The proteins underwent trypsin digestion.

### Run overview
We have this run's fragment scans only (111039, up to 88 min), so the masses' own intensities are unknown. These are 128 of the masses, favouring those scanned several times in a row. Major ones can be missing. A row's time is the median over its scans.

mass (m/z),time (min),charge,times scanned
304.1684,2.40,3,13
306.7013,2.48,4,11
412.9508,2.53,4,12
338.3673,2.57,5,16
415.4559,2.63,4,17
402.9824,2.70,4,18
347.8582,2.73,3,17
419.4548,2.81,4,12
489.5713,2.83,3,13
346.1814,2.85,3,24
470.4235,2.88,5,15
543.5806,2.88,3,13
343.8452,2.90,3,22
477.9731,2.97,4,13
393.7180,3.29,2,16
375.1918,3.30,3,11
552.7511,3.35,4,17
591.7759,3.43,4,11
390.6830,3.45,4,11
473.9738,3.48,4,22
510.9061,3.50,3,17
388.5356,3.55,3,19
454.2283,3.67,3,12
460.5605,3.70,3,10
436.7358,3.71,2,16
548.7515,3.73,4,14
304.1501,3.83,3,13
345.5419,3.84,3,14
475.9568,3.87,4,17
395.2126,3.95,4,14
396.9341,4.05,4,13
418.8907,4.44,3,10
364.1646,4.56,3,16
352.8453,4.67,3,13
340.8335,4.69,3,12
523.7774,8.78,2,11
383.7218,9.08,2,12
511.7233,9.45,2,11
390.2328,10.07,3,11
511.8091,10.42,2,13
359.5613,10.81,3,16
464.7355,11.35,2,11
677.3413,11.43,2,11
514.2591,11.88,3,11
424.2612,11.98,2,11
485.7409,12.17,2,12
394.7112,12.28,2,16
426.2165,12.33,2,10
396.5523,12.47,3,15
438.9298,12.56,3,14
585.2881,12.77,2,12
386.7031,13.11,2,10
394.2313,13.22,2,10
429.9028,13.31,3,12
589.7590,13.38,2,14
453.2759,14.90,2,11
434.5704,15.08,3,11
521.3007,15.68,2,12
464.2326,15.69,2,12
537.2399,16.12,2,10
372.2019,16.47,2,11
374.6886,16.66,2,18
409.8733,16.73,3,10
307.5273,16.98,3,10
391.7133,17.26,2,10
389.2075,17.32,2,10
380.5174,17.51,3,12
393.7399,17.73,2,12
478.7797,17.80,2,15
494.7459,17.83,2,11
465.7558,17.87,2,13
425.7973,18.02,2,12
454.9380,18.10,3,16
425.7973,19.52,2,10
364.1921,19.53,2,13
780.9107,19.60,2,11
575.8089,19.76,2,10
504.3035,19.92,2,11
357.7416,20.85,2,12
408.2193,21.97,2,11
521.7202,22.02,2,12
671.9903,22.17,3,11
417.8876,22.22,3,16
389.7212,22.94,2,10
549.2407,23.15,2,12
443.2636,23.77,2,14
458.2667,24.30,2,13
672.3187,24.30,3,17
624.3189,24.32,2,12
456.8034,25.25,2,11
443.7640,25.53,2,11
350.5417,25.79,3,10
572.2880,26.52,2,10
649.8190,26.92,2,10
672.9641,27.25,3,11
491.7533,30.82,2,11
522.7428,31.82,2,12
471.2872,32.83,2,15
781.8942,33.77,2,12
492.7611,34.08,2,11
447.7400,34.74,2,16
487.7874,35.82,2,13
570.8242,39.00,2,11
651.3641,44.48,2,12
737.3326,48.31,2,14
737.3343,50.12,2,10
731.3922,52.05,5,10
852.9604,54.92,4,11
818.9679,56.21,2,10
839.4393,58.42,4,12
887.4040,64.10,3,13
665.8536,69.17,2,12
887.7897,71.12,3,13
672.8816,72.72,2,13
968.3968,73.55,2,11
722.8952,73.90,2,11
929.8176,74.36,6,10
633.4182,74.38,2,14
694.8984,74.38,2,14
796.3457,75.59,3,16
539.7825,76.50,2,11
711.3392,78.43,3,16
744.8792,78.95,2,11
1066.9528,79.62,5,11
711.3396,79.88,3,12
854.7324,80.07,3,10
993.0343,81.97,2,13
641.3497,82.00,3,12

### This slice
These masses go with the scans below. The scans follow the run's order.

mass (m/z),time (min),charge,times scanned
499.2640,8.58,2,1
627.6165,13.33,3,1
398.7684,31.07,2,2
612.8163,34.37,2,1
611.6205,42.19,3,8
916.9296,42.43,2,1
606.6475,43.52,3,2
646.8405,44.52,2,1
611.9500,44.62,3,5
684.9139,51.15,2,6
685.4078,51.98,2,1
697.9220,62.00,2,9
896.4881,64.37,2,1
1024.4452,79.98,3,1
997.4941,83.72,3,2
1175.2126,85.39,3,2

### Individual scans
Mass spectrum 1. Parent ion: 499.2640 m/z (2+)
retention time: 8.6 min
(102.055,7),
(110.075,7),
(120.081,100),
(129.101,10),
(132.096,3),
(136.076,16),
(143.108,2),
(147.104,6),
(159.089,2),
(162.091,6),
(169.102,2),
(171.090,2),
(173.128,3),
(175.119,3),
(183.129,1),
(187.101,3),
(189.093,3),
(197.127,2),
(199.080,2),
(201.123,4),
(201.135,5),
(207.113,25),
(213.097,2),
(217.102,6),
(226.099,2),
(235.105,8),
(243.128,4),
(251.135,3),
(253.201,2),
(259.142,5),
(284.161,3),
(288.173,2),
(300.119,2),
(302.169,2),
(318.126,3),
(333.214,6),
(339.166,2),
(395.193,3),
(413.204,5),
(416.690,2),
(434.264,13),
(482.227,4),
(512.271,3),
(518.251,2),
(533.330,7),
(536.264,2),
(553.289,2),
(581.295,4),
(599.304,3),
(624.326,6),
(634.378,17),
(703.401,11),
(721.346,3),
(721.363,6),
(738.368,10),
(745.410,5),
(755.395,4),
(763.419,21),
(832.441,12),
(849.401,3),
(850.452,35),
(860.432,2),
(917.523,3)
Peak assignments:
333.21 → y3 +VSK
434.26 → y4 +T
533.33 → y5 +V
634.38 → y6 +T
763.42 → y7 +E
850.45 → y8 +S
235.11 → b2 +FS
129.10 → y1-H2O
745.41 → y7-H2O
832.44 → y8-H2O
207.11 → a2
173.13 → int(TV-CO)
201.12 → int(TV)
284.16 → int(TVT-H2O)
302.17 → int(TVT)
102.06 → Imm-E
120.08 → Imm-F
First choice: FSETVTVSK (prob. 99%)

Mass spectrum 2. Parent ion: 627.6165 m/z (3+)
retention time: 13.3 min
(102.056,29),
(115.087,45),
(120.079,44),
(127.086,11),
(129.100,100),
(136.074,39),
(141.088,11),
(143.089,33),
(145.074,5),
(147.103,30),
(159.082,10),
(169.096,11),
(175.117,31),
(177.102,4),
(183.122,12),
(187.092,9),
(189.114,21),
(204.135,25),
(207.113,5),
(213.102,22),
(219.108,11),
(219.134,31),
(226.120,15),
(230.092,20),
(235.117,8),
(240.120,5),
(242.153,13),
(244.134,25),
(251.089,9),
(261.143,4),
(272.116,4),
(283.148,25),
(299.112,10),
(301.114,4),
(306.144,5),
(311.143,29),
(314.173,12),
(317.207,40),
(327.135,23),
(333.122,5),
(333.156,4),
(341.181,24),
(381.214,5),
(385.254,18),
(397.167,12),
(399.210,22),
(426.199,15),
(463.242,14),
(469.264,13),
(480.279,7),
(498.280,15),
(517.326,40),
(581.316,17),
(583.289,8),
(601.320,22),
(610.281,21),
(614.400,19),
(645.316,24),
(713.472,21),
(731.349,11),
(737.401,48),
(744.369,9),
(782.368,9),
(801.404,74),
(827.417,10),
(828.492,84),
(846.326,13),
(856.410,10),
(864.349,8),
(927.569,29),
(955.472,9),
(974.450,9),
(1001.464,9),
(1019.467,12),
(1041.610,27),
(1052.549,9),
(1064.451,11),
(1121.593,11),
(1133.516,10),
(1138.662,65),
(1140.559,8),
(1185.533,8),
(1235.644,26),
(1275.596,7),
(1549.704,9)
Peak assignments:
175.12 → y1 +R
399.21 → y3 +SH
498.28 → y4 +V
645.32 → y5 +M[Oxidation]
744.37 → y6 +V
801.40 → y7 +G
1019.47 → y8 +W[Dioxidation]
1133.52 → y9 +N
1275.60 → y11 +AA
581.32 → y5-CH4SO
737.40 → y7-CH4SO
955.47 → y8-CH4SO
1001.46 → y8-H2O
1140.56 → y10-CH4SO
115.09 → a2
120.08 → Imm-F
First choice: AANDSFAANW[Dioxidation]GVM[Oxidation]VSHR (prob. 90%)

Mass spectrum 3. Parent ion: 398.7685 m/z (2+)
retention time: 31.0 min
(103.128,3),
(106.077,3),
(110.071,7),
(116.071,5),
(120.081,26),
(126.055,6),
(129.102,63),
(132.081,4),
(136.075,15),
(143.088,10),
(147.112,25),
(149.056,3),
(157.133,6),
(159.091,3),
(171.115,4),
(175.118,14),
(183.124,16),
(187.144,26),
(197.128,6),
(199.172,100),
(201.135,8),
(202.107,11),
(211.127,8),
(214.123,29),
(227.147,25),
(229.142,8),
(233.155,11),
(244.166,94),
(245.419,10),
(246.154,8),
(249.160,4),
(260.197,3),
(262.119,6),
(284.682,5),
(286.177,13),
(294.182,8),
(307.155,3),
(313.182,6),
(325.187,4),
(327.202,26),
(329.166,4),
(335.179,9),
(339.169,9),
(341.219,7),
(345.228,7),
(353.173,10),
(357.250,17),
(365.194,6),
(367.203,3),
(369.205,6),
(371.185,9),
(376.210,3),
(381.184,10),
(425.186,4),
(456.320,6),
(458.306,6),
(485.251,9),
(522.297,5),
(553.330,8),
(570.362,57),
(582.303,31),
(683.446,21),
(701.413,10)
Peak assignments:
147.11 → y1 +K
244.17 → y2 +P
357.25 → y3 +L
456.32 → y4 +V
570.36 → y5 +N
683.45 → y6 +I
341.22 → b3 +LIN
129.10 → y1-H2O
553.33 → y5-NH3
327.20 → int(INV)
First choice: LINVLPK (prob. 99%)

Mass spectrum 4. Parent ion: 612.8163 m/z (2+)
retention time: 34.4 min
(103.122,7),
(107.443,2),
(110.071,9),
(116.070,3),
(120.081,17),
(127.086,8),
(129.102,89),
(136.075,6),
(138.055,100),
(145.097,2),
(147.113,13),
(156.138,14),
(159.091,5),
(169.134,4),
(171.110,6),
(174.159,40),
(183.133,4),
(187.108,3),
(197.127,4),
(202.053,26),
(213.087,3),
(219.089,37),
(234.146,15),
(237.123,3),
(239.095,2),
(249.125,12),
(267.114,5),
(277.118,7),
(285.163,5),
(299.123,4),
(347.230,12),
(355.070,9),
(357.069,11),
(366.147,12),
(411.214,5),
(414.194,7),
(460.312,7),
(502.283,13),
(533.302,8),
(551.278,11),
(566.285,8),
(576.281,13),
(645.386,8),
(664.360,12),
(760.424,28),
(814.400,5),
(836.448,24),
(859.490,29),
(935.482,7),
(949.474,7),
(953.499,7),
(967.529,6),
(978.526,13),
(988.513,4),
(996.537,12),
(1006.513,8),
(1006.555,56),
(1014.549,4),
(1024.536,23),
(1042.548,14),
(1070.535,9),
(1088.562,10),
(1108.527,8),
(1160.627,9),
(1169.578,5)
Peak assignments:
147.11 → y1 +K
234.15 → y2 +S
347.23 → y3 +L
460.31 → y4 +L
645.39 → y6 +NA
760.42 → y7 +D
859.49 → y8 +V
1006.56 → y9 +F
366.15 → b3 +AM[Oxidation]F
129.10 → y1-H2O
120.08 → Imm-F
First choice: AM[Oxidation]FVDNALLSK (prob. 99%)

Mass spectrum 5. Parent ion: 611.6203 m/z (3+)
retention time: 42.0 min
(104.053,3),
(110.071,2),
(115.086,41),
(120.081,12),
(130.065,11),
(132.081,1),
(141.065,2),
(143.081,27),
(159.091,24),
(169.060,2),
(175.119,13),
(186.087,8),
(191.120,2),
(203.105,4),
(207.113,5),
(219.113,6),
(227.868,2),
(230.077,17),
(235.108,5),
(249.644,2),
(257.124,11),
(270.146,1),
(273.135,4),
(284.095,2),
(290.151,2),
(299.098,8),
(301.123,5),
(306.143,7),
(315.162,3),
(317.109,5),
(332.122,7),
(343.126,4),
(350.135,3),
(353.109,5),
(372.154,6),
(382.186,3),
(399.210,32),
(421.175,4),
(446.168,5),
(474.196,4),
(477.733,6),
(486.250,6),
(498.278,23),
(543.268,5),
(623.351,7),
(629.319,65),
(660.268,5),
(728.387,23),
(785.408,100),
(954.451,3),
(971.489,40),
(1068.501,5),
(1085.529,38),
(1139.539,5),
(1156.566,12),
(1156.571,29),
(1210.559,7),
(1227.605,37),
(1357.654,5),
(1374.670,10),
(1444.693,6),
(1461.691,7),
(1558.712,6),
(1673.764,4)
Relative to scan 2, this peptide measures about 47.99 Da lighter. The peaks in common include scan 2's y1, y3 and y4. Moved by the same mass: scan 2's y8 to 971.49, y9 to 1085.53, y11 to 1227.61.
Peak assignments:
175.12 → y1 +R
399.21 → y3 +SH
498.28 → y4 +V
249.64 → y4^2
629.32 → y5 +M
315.16 → y5^2
728.39 → y6 +V
785.41 → y7 +G
971.49 → y8 +W
486.25 → y8^2
1085.53 → y9 +N
543.27 → y9^2
1156.57 → y10 +A
1227.61 → y11 +A
1374.67 → y12 +F
143.08 → b2 +AA
257.12 → b3 +N
372.15 → b4 +D
382.19 → y3-NH3
477.73 → y8-NH3^2
1068.50 → y9-NH3
1139.54 → y10-NH3
1357.65 → y12-NH3
1558.71 → y14-H2O
660.27 → b7-NH3
115.09 → a2
186.09 → int(AN)
191.12 → int(FA-CO)
207.11 → int(SF-CO)
219.11 → int(FA)
230.08 → int(ND)
235.11 → int(SF)
290.15 → int(FAA)
299.10 → int(NDS-H2O)
306.14 → int(SFA)
317.11 → int(NDS)
332.12 → int(DSF-H2O)
350.14 → int(DSF)
104.05 → Imm-M
110.07 → Imm-H
120.08 → Imm-F
159.09 → Imm-W
First choice: AANDSFAANWGVMVSHR (prob. 99%)

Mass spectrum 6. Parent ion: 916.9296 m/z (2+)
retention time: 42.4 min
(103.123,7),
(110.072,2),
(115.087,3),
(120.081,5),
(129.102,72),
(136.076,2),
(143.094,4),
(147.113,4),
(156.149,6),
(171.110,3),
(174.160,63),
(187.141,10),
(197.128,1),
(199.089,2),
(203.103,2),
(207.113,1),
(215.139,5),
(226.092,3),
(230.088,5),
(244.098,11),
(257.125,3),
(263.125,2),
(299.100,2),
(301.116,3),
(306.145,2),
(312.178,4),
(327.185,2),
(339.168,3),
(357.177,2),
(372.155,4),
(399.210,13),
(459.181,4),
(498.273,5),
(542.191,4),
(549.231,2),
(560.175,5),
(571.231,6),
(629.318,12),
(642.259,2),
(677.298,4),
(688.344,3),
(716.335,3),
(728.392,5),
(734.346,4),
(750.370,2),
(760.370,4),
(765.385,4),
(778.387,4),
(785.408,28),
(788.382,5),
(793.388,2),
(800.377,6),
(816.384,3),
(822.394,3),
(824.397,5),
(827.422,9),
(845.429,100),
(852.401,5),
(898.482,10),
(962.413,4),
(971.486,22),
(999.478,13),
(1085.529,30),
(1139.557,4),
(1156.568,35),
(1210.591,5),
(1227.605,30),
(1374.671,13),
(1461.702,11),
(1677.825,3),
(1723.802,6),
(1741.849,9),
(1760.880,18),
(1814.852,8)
The same neutral mass as scan 5, in a different charge state and at about the same time. The peaks in common include scan 5's y5, y6, y7, y8, y9, y10, y11 and y12.
Peak assignments:
312.18 → y2 +HR
399.21 → y3 +S
498.27 → y4 +V
629.32 → y5 +M
728.39 → y6 +V
785.41 → y7 +G
971.49 → y8 +W
1085.53 → y9 +N
1156.57 → y10 +A
1227.61 → y11 +A
1374.67 → y12 +F
1461.70 → y13 +S
257.13 → b3 +AAN
372.16 → b4 +D
459.18 → b5 +S
115.09 → a2
301.12 → int(AND)
306.15 → int(SFA)
110.07 → Imm-H
120.08 → Imm-F
First choice: AANDSFAANWGVMVSHR (prob. 99%)

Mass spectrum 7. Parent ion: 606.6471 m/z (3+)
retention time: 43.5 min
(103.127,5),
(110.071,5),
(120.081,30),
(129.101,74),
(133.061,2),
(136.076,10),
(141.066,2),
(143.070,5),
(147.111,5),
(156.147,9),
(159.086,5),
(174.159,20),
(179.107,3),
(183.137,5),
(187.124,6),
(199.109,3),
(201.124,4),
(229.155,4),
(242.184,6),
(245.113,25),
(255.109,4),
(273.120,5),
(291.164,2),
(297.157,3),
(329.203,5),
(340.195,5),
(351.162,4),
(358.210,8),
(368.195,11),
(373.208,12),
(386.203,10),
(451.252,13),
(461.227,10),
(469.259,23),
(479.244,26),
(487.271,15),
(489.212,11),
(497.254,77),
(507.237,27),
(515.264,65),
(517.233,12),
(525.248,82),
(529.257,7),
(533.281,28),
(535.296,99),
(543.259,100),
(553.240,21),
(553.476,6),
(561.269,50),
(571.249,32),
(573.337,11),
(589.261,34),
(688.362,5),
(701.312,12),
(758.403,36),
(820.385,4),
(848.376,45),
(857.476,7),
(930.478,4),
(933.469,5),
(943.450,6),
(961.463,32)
Peak assignments:
245.11 → y2 +PE
373.21 → y3 +K
758.40 → y8
857.48 → y9 +V
529.26 → b5
701.31 → b7 +DG
351.16 → b7^2
848.38 → b8 +F
961.46 → b9 +L
469.26 → y4-NH3
297.16 → b3-H2O
943.45 → b9-H2O
820.39 → a8
933.47 → a9
273.12 → int(GGAS)
120.08 → Imm-F
First choice: DKADVDGFLVGGASLKPE (prob. 90%)

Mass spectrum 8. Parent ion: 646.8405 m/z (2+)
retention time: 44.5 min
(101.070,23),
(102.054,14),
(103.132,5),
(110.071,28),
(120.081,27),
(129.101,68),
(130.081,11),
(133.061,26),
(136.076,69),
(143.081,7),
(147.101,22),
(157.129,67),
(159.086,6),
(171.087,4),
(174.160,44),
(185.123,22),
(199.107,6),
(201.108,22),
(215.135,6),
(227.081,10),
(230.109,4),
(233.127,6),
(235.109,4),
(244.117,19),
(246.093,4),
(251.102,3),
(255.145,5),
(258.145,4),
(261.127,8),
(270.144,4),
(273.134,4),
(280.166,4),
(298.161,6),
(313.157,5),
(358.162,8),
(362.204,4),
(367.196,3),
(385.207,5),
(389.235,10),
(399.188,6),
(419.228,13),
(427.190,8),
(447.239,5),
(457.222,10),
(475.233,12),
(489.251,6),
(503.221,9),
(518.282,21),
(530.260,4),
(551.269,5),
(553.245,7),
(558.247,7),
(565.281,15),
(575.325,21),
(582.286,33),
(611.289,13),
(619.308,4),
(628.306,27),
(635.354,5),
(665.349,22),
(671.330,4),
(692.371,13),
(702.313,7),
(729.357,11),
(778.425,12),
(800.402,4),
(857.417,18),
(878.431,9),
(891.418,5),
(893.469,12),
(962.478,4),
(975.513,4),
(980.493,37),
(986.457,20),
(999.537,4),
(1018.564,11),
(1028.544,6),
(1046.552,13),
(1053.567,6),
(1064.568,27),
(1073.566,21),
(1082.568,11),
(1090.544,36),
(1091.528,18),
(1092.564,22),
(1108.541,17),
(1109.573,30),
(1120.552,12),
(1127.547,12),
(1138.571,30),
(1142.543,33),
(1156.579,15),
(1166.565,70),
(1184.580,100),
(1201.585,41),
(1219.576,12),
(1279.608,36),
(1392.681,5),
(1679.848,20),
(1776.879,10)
Peak assignments:
389.24 → y3 +LEK
518.28 → y4 +E
665.35 → y5 +F
778.43 → y6 +L
893.47 → y7 +D
447.24 → y7^2
980.49 → y8 +S
1108.54 → y9 +Q
129.10 → y1-H2O
258.15 → y2-H2O
962.48 → y8-H2O
1090.54 → y9-H2O
1091.53 → y9-NH3
101.07 → Imm-Q
102.05 → Imm-E
120.08 → Imm-F
First choice: AIQSDLFELEK (prob. 90%)
Likely also present: YPSLSIHGVEGAFYGSGAK, charge 3, m/z 647.32; its peaks: y4 362.20, y5 419.23, y6 582.29, y7 729.36, y9 857.42, y10 986.46, y12 1142.54, y13 1279.61, y14 1392.68, y17 1679.85, y18 1776.88

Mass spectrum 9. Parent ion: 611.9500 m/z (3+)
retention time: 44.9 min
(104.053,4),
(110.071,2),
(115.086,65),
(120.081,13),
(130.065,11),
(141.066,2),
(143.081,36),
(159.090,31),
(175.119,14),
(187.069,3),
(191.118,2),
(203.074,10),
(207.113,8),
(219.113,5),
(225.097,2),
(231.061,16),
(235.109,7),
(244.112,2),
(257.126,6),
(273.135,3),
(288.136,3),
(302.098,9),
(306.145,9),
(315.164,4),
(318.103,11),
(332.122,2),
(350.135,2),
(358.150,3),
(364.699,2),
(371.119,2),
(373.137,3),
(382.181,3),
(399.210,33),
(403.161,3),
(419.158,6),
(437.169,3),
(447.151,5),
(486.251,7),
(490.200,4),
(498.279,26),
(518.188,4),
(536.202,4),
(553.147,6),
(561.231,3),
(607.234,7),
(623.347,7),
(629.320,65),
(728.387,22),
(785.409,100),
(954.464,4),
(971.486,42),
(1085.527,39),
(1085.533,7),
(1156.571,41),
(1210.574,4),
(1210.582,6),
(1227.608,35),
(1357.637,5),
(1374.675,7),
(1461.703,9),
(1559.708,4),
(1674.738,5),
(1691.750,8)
Compared with scan 6, the neutral mass is about 0.98 Da heavier. Shared peaks include that scan's y6, y7, y8, y9, y10, y11, y12 and y13. Shifted by that mass: scan 6's b4 to 373.14.
Peak assignments:
175.12 → y1 +R
399.21 → y3 +SH
498.28 → y4 +V
629.32 → y5 +M
315.16 → y5^2
728.39 → y6 +V
364.70 → y6^2
785.41 → y7 +G
971.49 → y8 +W
486.25 → y8^2
1085.53 → y9 +N
1156.57 → y10 +A
1227.61 → y11 +A
1374.68 → y12 +F
1461.70 → y13 +S
1691.75 → y15 +N[Deamidated]D
143.08 → b2 +AA
373.14 → b4 +N[Deamidated]D
607.23 → b6 +SF
382.18 → y3-NH3
954.46 → y8-NH3
1210.58 → y11-NH3
1357.64 → y12-NH3
1559.71 → y14-NH3
1674.74 → y15-NH3
115.09 → a2
191.12 → int(FA-CO)
207.11 → int(SF-CO)
219.11 → int(FA)
225.10 → int(SH)
231.06 → int(N[Deamidated]D)
235.11 → int(SF)
257.13 → int(AAN)
288.14 → int(GVM)
302.10 → int(AN[Deamidated]D)
306.15 → int(SFA)
332.12 → int(DSF-H2O)
350.14 → int(DSF)
358.15 → int(NWG)
104.05 → Imm-M
110.07 → Imm-H
120.08 → Imm-F
159.09 → Imm-W
First choice: AAN[Deamidated]DSFAANWGVMVSHR (prob. 75%) or anything else (prob. 25%)

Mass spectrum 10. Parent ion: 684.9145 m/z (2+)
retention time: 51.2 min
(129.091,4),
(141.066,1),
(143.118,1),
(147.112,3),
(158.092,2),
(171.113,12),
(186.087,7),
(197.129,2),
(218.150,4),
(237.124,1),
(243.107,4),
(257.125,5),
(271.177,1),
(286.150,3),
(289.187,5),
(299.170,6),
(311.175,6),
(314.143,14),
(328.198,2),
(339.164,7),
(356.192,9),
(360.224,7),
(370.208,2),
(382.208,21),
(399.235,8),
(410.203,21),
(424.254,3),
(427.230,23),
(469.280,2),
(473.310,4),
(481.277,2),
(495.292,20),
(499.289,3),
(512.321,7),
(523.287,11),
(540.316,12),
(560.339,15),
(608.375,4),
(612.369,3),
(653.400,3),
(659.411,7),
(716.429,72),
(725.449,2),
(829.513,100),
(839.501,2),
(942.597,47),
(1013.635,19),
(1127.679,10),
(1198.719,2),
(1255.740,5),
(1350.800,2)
Peak assignments:
147.11 → y1 +K
218.15 → y2 +A
289.19 → y3 +A
360.22 → y4 +A
473.31 → y5 +L
560.34 → y6 +S
659.41 → y7 +V
716.43 → y8 +G
829.51 → y9 +L
942.60 → y10 +I
1013.64 → y11 +A
1127.68 → y12 +N
1198.72 → y13 +A
1255.74 → y14 +G
171.11 → b2 +LG
356.19 → b4 +AN
427.23 → b5 +A
540.32 → b6 +I
653.40 → b7 +L
271.18 → y3-H2O
339.16 → b4-NH3
410.20 → b5-NH3
523.29 → b6-NH3
143.12 → a2
328.20 → a4
399.24 → a5
512.32 → a6
158.09 → int(AN-CO)
186.09 → int(AN)
243.11 → int(GAN)
257.13 → int(ANA)
299.17 → int(NAI)
314.14 → int(GANA)
370.21 → int(ANAI)
First choice: LGANAILGVSLAAAK (prob. 99%)

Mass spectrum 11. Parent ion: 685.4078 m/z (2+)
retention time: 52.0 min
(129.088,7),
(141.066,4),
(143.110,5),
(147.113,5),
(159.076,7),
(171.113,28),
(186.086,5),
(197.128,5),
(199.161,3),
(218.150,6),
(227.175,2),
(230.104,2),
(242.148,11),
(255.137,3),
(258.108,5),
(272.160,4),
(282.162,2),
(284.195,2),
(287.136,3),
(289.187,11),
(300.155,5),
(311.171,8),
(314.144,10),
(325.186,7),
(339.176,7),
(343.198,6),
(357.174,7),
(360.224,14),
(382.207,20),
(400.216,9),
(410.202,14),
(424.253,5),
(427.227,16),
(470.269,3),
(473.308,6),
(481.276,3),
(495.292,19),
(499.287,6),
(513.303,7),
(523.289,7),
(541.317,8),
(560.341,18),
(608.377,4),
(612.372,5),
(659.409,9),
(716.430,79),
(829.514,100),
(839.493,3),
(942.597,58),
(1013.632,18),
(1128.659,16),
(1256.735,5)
Against scan 10, this peptide measures about 0.99 Da heavier. Recurring here: scan 10's y4, y5, y6, y7, y8, y9, y10 and y11. Moved by the same mass: that scan's b4 to 357.17, y12 to 1128.66.
Peak assignments:
147.11 → y1 +K
218.15 → y2 +A
289.19 → y3 +A
360.22 → y4 +A
473.31 → y5 +L
560.34 → y6 +S
659.41 → y7 +V
716.43 → y8 +G
829.51 → y9 +L
942.60 → y10 +I
1013.63 → y11 +A
1128.66 → y12 +N[Deamidated]
171.11 → b2 +LG
242.15 → b3 +A
357.17 → b4 +N[Deamidated]
272.16 → y3-NH3
343.20 → y4-NH3
410.20 → b5-H2O
523.29 → b6-H2O
227.18 → int(IL)
258.11 → int(AN[Deamidated]A)
284.20 → int(ILG)
300.16 → int(N[Deamidated]AI)
First choice: LGAN[Deamidated]AILGVSLAAAK (prob. 99%)

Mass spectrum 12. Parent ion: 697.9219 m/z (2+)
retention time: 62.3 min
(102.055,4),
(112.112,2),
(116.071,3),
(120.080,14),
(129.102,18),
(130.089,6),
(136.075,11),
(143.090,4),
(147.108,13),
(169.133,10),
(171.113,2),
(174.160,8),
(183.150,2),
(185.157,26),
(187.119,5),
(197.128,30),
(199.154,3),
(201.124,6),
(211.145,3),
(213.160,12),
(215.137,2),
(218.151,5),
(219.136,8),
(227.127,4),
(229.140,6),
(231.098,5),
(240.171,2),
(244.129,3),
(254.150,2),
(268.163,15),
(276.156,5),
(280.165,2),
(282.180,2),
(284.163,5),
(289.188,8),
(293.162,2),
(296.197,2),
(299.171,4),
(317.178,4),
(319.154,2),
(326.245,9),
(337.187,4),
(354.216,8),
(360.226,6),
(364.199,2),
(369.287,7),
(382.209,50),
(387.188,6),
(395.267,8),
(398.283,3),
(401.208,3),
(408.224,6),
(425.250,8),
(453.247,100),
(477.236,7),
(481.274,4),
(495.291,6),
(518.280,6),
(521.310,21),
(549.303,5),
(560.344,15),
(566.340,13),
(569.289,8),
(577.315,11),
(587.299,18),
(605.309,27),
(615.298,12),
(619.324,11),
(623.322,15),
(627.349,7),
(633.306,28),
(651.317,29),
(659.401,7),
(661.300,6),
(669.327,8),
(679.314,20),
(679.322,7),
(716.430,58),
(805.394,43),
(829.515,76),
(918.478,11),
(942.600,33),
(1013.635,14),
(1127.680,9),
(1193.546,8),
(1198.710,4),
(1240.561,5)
Compared with scan 10, the neutral mass is about 26.01 Da heavier. Shared peaks include that scan's y6, y7, y8, y9, y10, y11, y12 and y13. Moved by the same mass: that scan's b2 to 197.13, b4 to 382.21, b5 to 453.25.
Peak assignments:
218.15 → y2 +AK
289.19 → y3 +A
360.23 → y4 +A
560.34 → y6 +SL
659.40 → y7 +V
716.43 → y8 +G
829.52 → y9 +L
942.60 → y10 +I
1013.64 → y11 +A
1127.68 → y12 +N
1198.71 → y13 +A
197.13 → b2 +[Delta:H(2)C(2)]-LG
268.16 → b3 +A
382.21 → b4 +N
453.25 → b5 +A
129.10 → y1-H2O
130.09 → y1-NH3
201.12 → y2-NH3
364.20 → b4-H2O
549.30 → b6-NH3
112.11 → a1
169.13 → a2
240.17 → a3
354.22 → a4
425.25 → a5
171.11 → int(LG)
244.13 → int(GVS)
299.17 → int(NAI)
First choice: [Delta:H(2)C(2)]-LGANAILGVSLAAAK (prob. 90%)

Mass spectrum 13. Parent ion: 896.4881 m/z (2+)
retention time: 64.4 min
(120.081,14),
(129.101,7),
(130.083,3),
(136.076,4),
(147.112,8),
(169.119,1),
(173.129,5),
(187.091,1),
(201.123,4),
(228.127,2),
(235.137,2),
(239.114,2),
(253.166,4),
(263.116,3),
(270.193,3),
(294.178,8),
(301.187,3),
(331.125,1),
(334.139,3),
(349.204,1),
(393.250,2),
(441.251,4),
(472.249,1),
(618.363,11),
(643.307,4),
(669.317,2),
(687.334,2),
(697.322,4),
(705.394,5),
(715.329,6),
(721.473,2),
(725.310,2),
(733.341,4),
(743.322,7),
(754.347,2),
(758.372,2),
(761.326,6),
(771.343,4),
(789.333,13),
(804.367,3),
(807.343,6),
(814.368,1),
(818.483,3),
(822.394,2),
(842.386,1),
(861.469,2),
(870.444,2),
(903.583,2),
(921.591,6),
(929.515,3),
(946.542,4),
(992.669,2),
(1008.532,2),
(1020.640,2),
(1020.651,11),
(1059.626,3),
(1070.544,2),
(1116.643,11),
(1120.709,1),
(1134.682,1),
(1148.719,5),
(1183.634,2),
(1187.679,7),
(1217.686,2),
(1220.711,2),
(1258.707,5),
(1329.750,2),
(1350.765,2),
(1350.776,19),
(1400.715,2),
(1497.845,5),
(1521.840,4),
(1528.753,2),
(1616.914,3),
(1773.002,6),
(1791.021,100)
Peak assignments:
147.11 → y1 +K
393.25 → y3 +FV
618.36 → y5 +PQ
705.39 → y6 +S
818.48 → y7 +L
946.54 → y8 +Q
1059.63 → y9 +I
1116.64 → y10 +G
1187.68 → y11 +A
1258.71 → y12 +A
1329.75 → y13 +A
201.12 → b2 +SI
733.34 → b8
129.10 → y1-H2O
929.52 → y8-NH3
715.33 → b8-H2O
1070.54 → b11-NH3
1528.75 → b15-H2O
173.13 → a2
334.14 → int(FDA)
120.08 → Imm-F
First choice: SIFDAAAGIQLSPQFVK (prob. 99%)

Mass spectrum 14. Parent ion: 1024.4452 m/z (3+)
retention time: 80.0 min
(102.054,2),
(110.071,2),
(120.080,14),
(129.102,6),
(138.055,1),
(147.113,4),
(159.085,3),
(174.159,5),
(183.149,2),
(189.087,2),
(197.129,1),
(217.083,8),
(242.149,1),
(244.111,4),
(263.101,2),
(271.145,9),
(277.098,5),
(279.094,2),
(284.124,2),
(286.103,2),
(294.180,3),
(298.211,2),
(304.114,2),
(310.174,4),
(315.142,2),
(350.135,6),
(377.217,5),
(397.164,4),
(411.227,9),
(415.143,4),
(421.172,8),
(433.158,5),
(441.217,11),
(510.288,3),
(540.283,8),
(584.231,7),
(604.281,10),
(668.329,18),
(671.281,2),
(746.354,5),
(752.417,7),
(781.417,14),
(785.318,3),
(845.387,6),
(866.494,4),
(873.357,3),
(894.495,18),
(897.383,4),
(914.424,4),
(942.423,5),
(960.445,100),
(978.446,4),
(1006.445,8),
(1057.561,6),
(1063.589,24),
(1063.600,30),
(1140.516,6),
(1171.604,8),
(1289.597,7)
Peak assignments:
147.11 → y1 +K
310.17 → y2 +Y
411.23 → y3 +T
668.33 → y5 +EQ
781.42 → y6 +I
894.50 → y7 +L
1057.56 → y8 +Y
1171.60 → y9 +N
217.08 → b2 +TD
304.11 → b3 +S
433.16 → b4 +E
129.10 → y1-H2O
286.10 → b3-H2O
415.14 → b4-H2O
189.09 → a2
350.14 → int(EYG)
102.05 → Imm-E
120.08 → Imm-F
First choice: TDSEYGFFDTAFENEM[Oxidation]NYLIEQTYK (prob. 90%)

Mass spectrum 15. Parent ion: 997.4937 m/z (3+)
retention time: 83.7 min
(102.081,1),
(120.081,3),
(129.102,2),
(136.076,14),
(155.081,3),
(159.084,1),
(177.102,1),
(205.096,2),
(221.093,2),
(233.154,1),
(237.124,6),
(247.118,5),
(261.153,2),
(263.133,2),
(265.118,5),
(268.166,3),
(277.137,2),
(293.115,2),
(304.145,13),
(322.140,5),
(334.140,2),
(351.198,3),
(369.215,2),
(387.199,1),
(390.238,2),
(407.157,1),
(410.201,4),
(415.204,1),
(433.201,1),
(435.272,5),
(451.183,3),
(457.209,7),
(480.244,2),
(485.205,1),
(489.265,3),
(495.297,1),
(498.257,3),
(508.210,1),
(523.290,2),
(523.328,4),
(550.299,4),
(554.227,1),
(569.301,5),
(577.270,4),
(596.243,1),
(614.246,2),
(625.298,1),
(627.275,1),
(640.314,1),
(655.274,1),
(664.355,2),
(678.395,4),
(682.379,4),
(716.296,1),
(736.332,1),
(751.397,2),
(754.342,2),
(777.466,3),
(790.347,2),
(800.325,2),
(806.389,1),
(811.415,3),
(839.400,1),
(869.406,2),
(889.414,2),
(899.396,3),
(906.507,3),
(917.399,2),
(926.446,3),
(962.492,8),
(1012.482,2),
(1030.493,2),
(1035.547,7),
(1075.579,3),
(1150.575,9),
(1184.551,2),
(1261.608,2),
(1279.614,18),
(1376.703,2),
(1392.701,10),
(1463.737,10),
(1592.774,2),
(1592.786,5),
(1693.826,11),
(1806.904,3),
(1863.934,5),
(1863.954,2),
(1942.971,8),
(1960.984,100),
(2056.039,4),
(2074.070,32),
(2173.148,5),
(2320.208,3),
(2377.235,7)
Peak assignments:
435.27 → y3 +FIR
550.30 → y4 +D
678.40 → y5 +K
777.47 → y6 +V
906.51 → y7 +E
1035.55 → y8 +E
1150.58 → y9 +D
1279.61 → y10 +E
640.31 → y10^2
1392.70 → y11 +I
1463.74 → y12 +A
1592.79 → y13 +E
1693.83 → y14 +T
1806.90 → y15 +L
1863.93 → y16 +G
1960.98 → y17 +P
2074.07 → y18 +L
2173.15 → y19 +V
2320.21 → y20 +F
2377.24 → y21 +G
265.12 → b2 +YT
322.14 → b3 +G
485.21 → b4 +Y
614.25 → b5 +E
917.40 → b8 +GFV
1030.49 → b9 +L
1184.55 → b11 +PG
1261.61 → y10-H2O
1942.97 → y17-H2O
2056.04 → y18-H2O
596.24 → b5-H2O
800.33 → b7-H2O
899.40 → b8-H2O
1012.48 → b9-H2O
237.12 → a2
457.21 → a4
889.41 → a8
155.08 → int(PG)
177.10 → int(GF-CO)
205.10 → int(GF)
221.09 → int(GY)
268.17 → int(LPG)
293.12 → int(YE)
334.14 → int(EGF)
369.22 → int(PGLT)
407.16 → int(GYEG)
451.18 → int(TGYE)
498.26 → int(PGLTE)
120.08 → Imm-F
136.08 → Imm-Y
First choice: YTGYEGFVLPGLTEAIEDEEVKDFIR (prob. 99%)
Likely also present: ILYLDSDVLPLDSDIFR, charge 2, m/z 997.53; its peaks: b3 390.24, y8 962.49, y9 1075.58, y12 1376.70

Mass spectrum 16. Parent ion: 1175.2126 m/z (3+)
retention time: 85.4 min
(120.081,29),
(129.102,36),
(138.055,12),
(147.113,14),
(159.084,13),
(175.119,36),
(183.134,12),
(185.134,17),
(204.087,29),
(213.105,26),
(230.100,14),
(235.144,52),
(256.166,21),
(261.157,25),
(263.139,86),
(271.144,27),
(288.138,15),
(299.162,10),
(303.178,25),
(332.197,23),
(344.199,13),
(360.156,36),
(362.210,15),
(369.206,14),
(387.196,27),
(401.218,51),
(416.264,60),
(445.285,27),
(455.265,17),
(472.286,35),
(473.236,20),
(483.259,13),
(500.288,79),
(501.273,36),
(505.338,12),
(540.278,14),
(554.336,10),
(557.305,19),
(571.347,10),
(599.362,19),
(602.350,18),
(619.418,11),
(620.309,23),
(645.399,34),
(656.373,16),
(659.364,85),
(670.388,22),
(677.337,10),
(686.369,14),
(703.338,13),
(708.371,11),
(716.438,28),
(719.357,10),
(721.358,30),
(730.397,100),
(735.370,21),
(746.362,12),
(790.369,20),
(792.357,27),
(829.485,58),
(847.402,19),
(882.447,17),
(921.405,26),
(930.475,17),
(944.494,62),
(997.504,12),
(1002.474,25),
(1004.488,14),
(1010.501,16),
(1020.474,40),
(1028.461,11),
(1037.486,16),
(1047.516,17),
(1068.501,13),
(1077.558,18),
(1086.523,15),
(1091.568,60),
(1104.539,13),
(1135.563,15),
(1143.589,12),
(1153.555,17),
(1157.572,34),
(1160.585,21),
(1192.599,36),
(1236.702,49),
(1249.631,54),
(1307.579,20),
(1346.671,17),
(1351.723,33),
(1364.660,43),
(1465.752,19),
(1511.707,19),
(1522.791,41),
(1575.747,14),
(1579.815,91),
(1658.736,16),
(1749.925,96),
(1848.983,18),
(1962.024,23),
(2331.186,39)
Peak assignments:
175.12 → y1 +R
303.18 → y2 +Q
416.26 → y3 +L
602.35 → y4 +W
659.36 → y5 +G
730.40 → y6 +A
944.49 → y8 +DV
1091.57 → y9 +F
1192.60 → y10 +T
1249.63 → y11 +G
1364.66 → y12 +D
1511.71 → y13 +M[Oxidation]
1658.74 → y14 +M[Oxidation]
263.14 → b2 +VY
362.21 → b3 +V
721.36 → b6 +PDF
1153.56 → b10
1346.67 → y12-H2O
344.20 → b3-H2O
703.34 → b6-H2O
1135.56 → b10-H2O
235.14 → a2
360.16 → int(PDF)
620.31 → int(PDFLF)
120.08 → Imm-F
First choice: VYVPDFLFGDEVGNDVVM[Oxidation]M[Oxidation]DGTFDVAGWLQR (prob. 99%)

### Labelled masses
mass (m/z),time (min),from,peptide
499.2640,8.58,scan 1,FSETVTVSK
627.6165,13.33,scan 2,AANDSFAANW[Dioxidation]GVM[Oxidation]VSHR
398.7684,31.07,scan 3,LINVLPK
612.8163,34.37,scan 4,AM[Oxidation]FVDNALLSK
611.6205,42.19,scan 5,AANDSFAANWGVMVSHR
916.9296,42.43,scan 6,AANDSFAANWGVMVSHR
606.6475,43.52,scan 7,DKADVDGFLVGGASLKPE
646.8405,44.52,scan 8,AIQSDLFELEK
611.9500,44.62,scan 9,AAN[Deamidated]DSFAANWGVMVSHR (uncertain)
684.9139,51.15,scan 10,LGANAILGVSLAAAK
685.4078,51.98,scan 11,LGAN[Deamidated]AILGVSLAAAK
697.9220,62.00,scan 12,[Delta:H(2)C(2)]-LGANAILGVSLAAAK
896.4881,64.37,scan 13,SIFDAAAGIQLSPQFVK
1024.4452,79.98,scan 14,TDSEYGFFDTAFENEM[Oxidation]NYLIEQTYK
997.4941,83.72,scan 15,YTGYEGFVLPGLTEAIEDEEVKDFIR
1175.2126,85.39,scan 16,VYVPDFLFGDEVGNDVVM[Oxidation]M[Oxidation]DGTFDVAGWLQR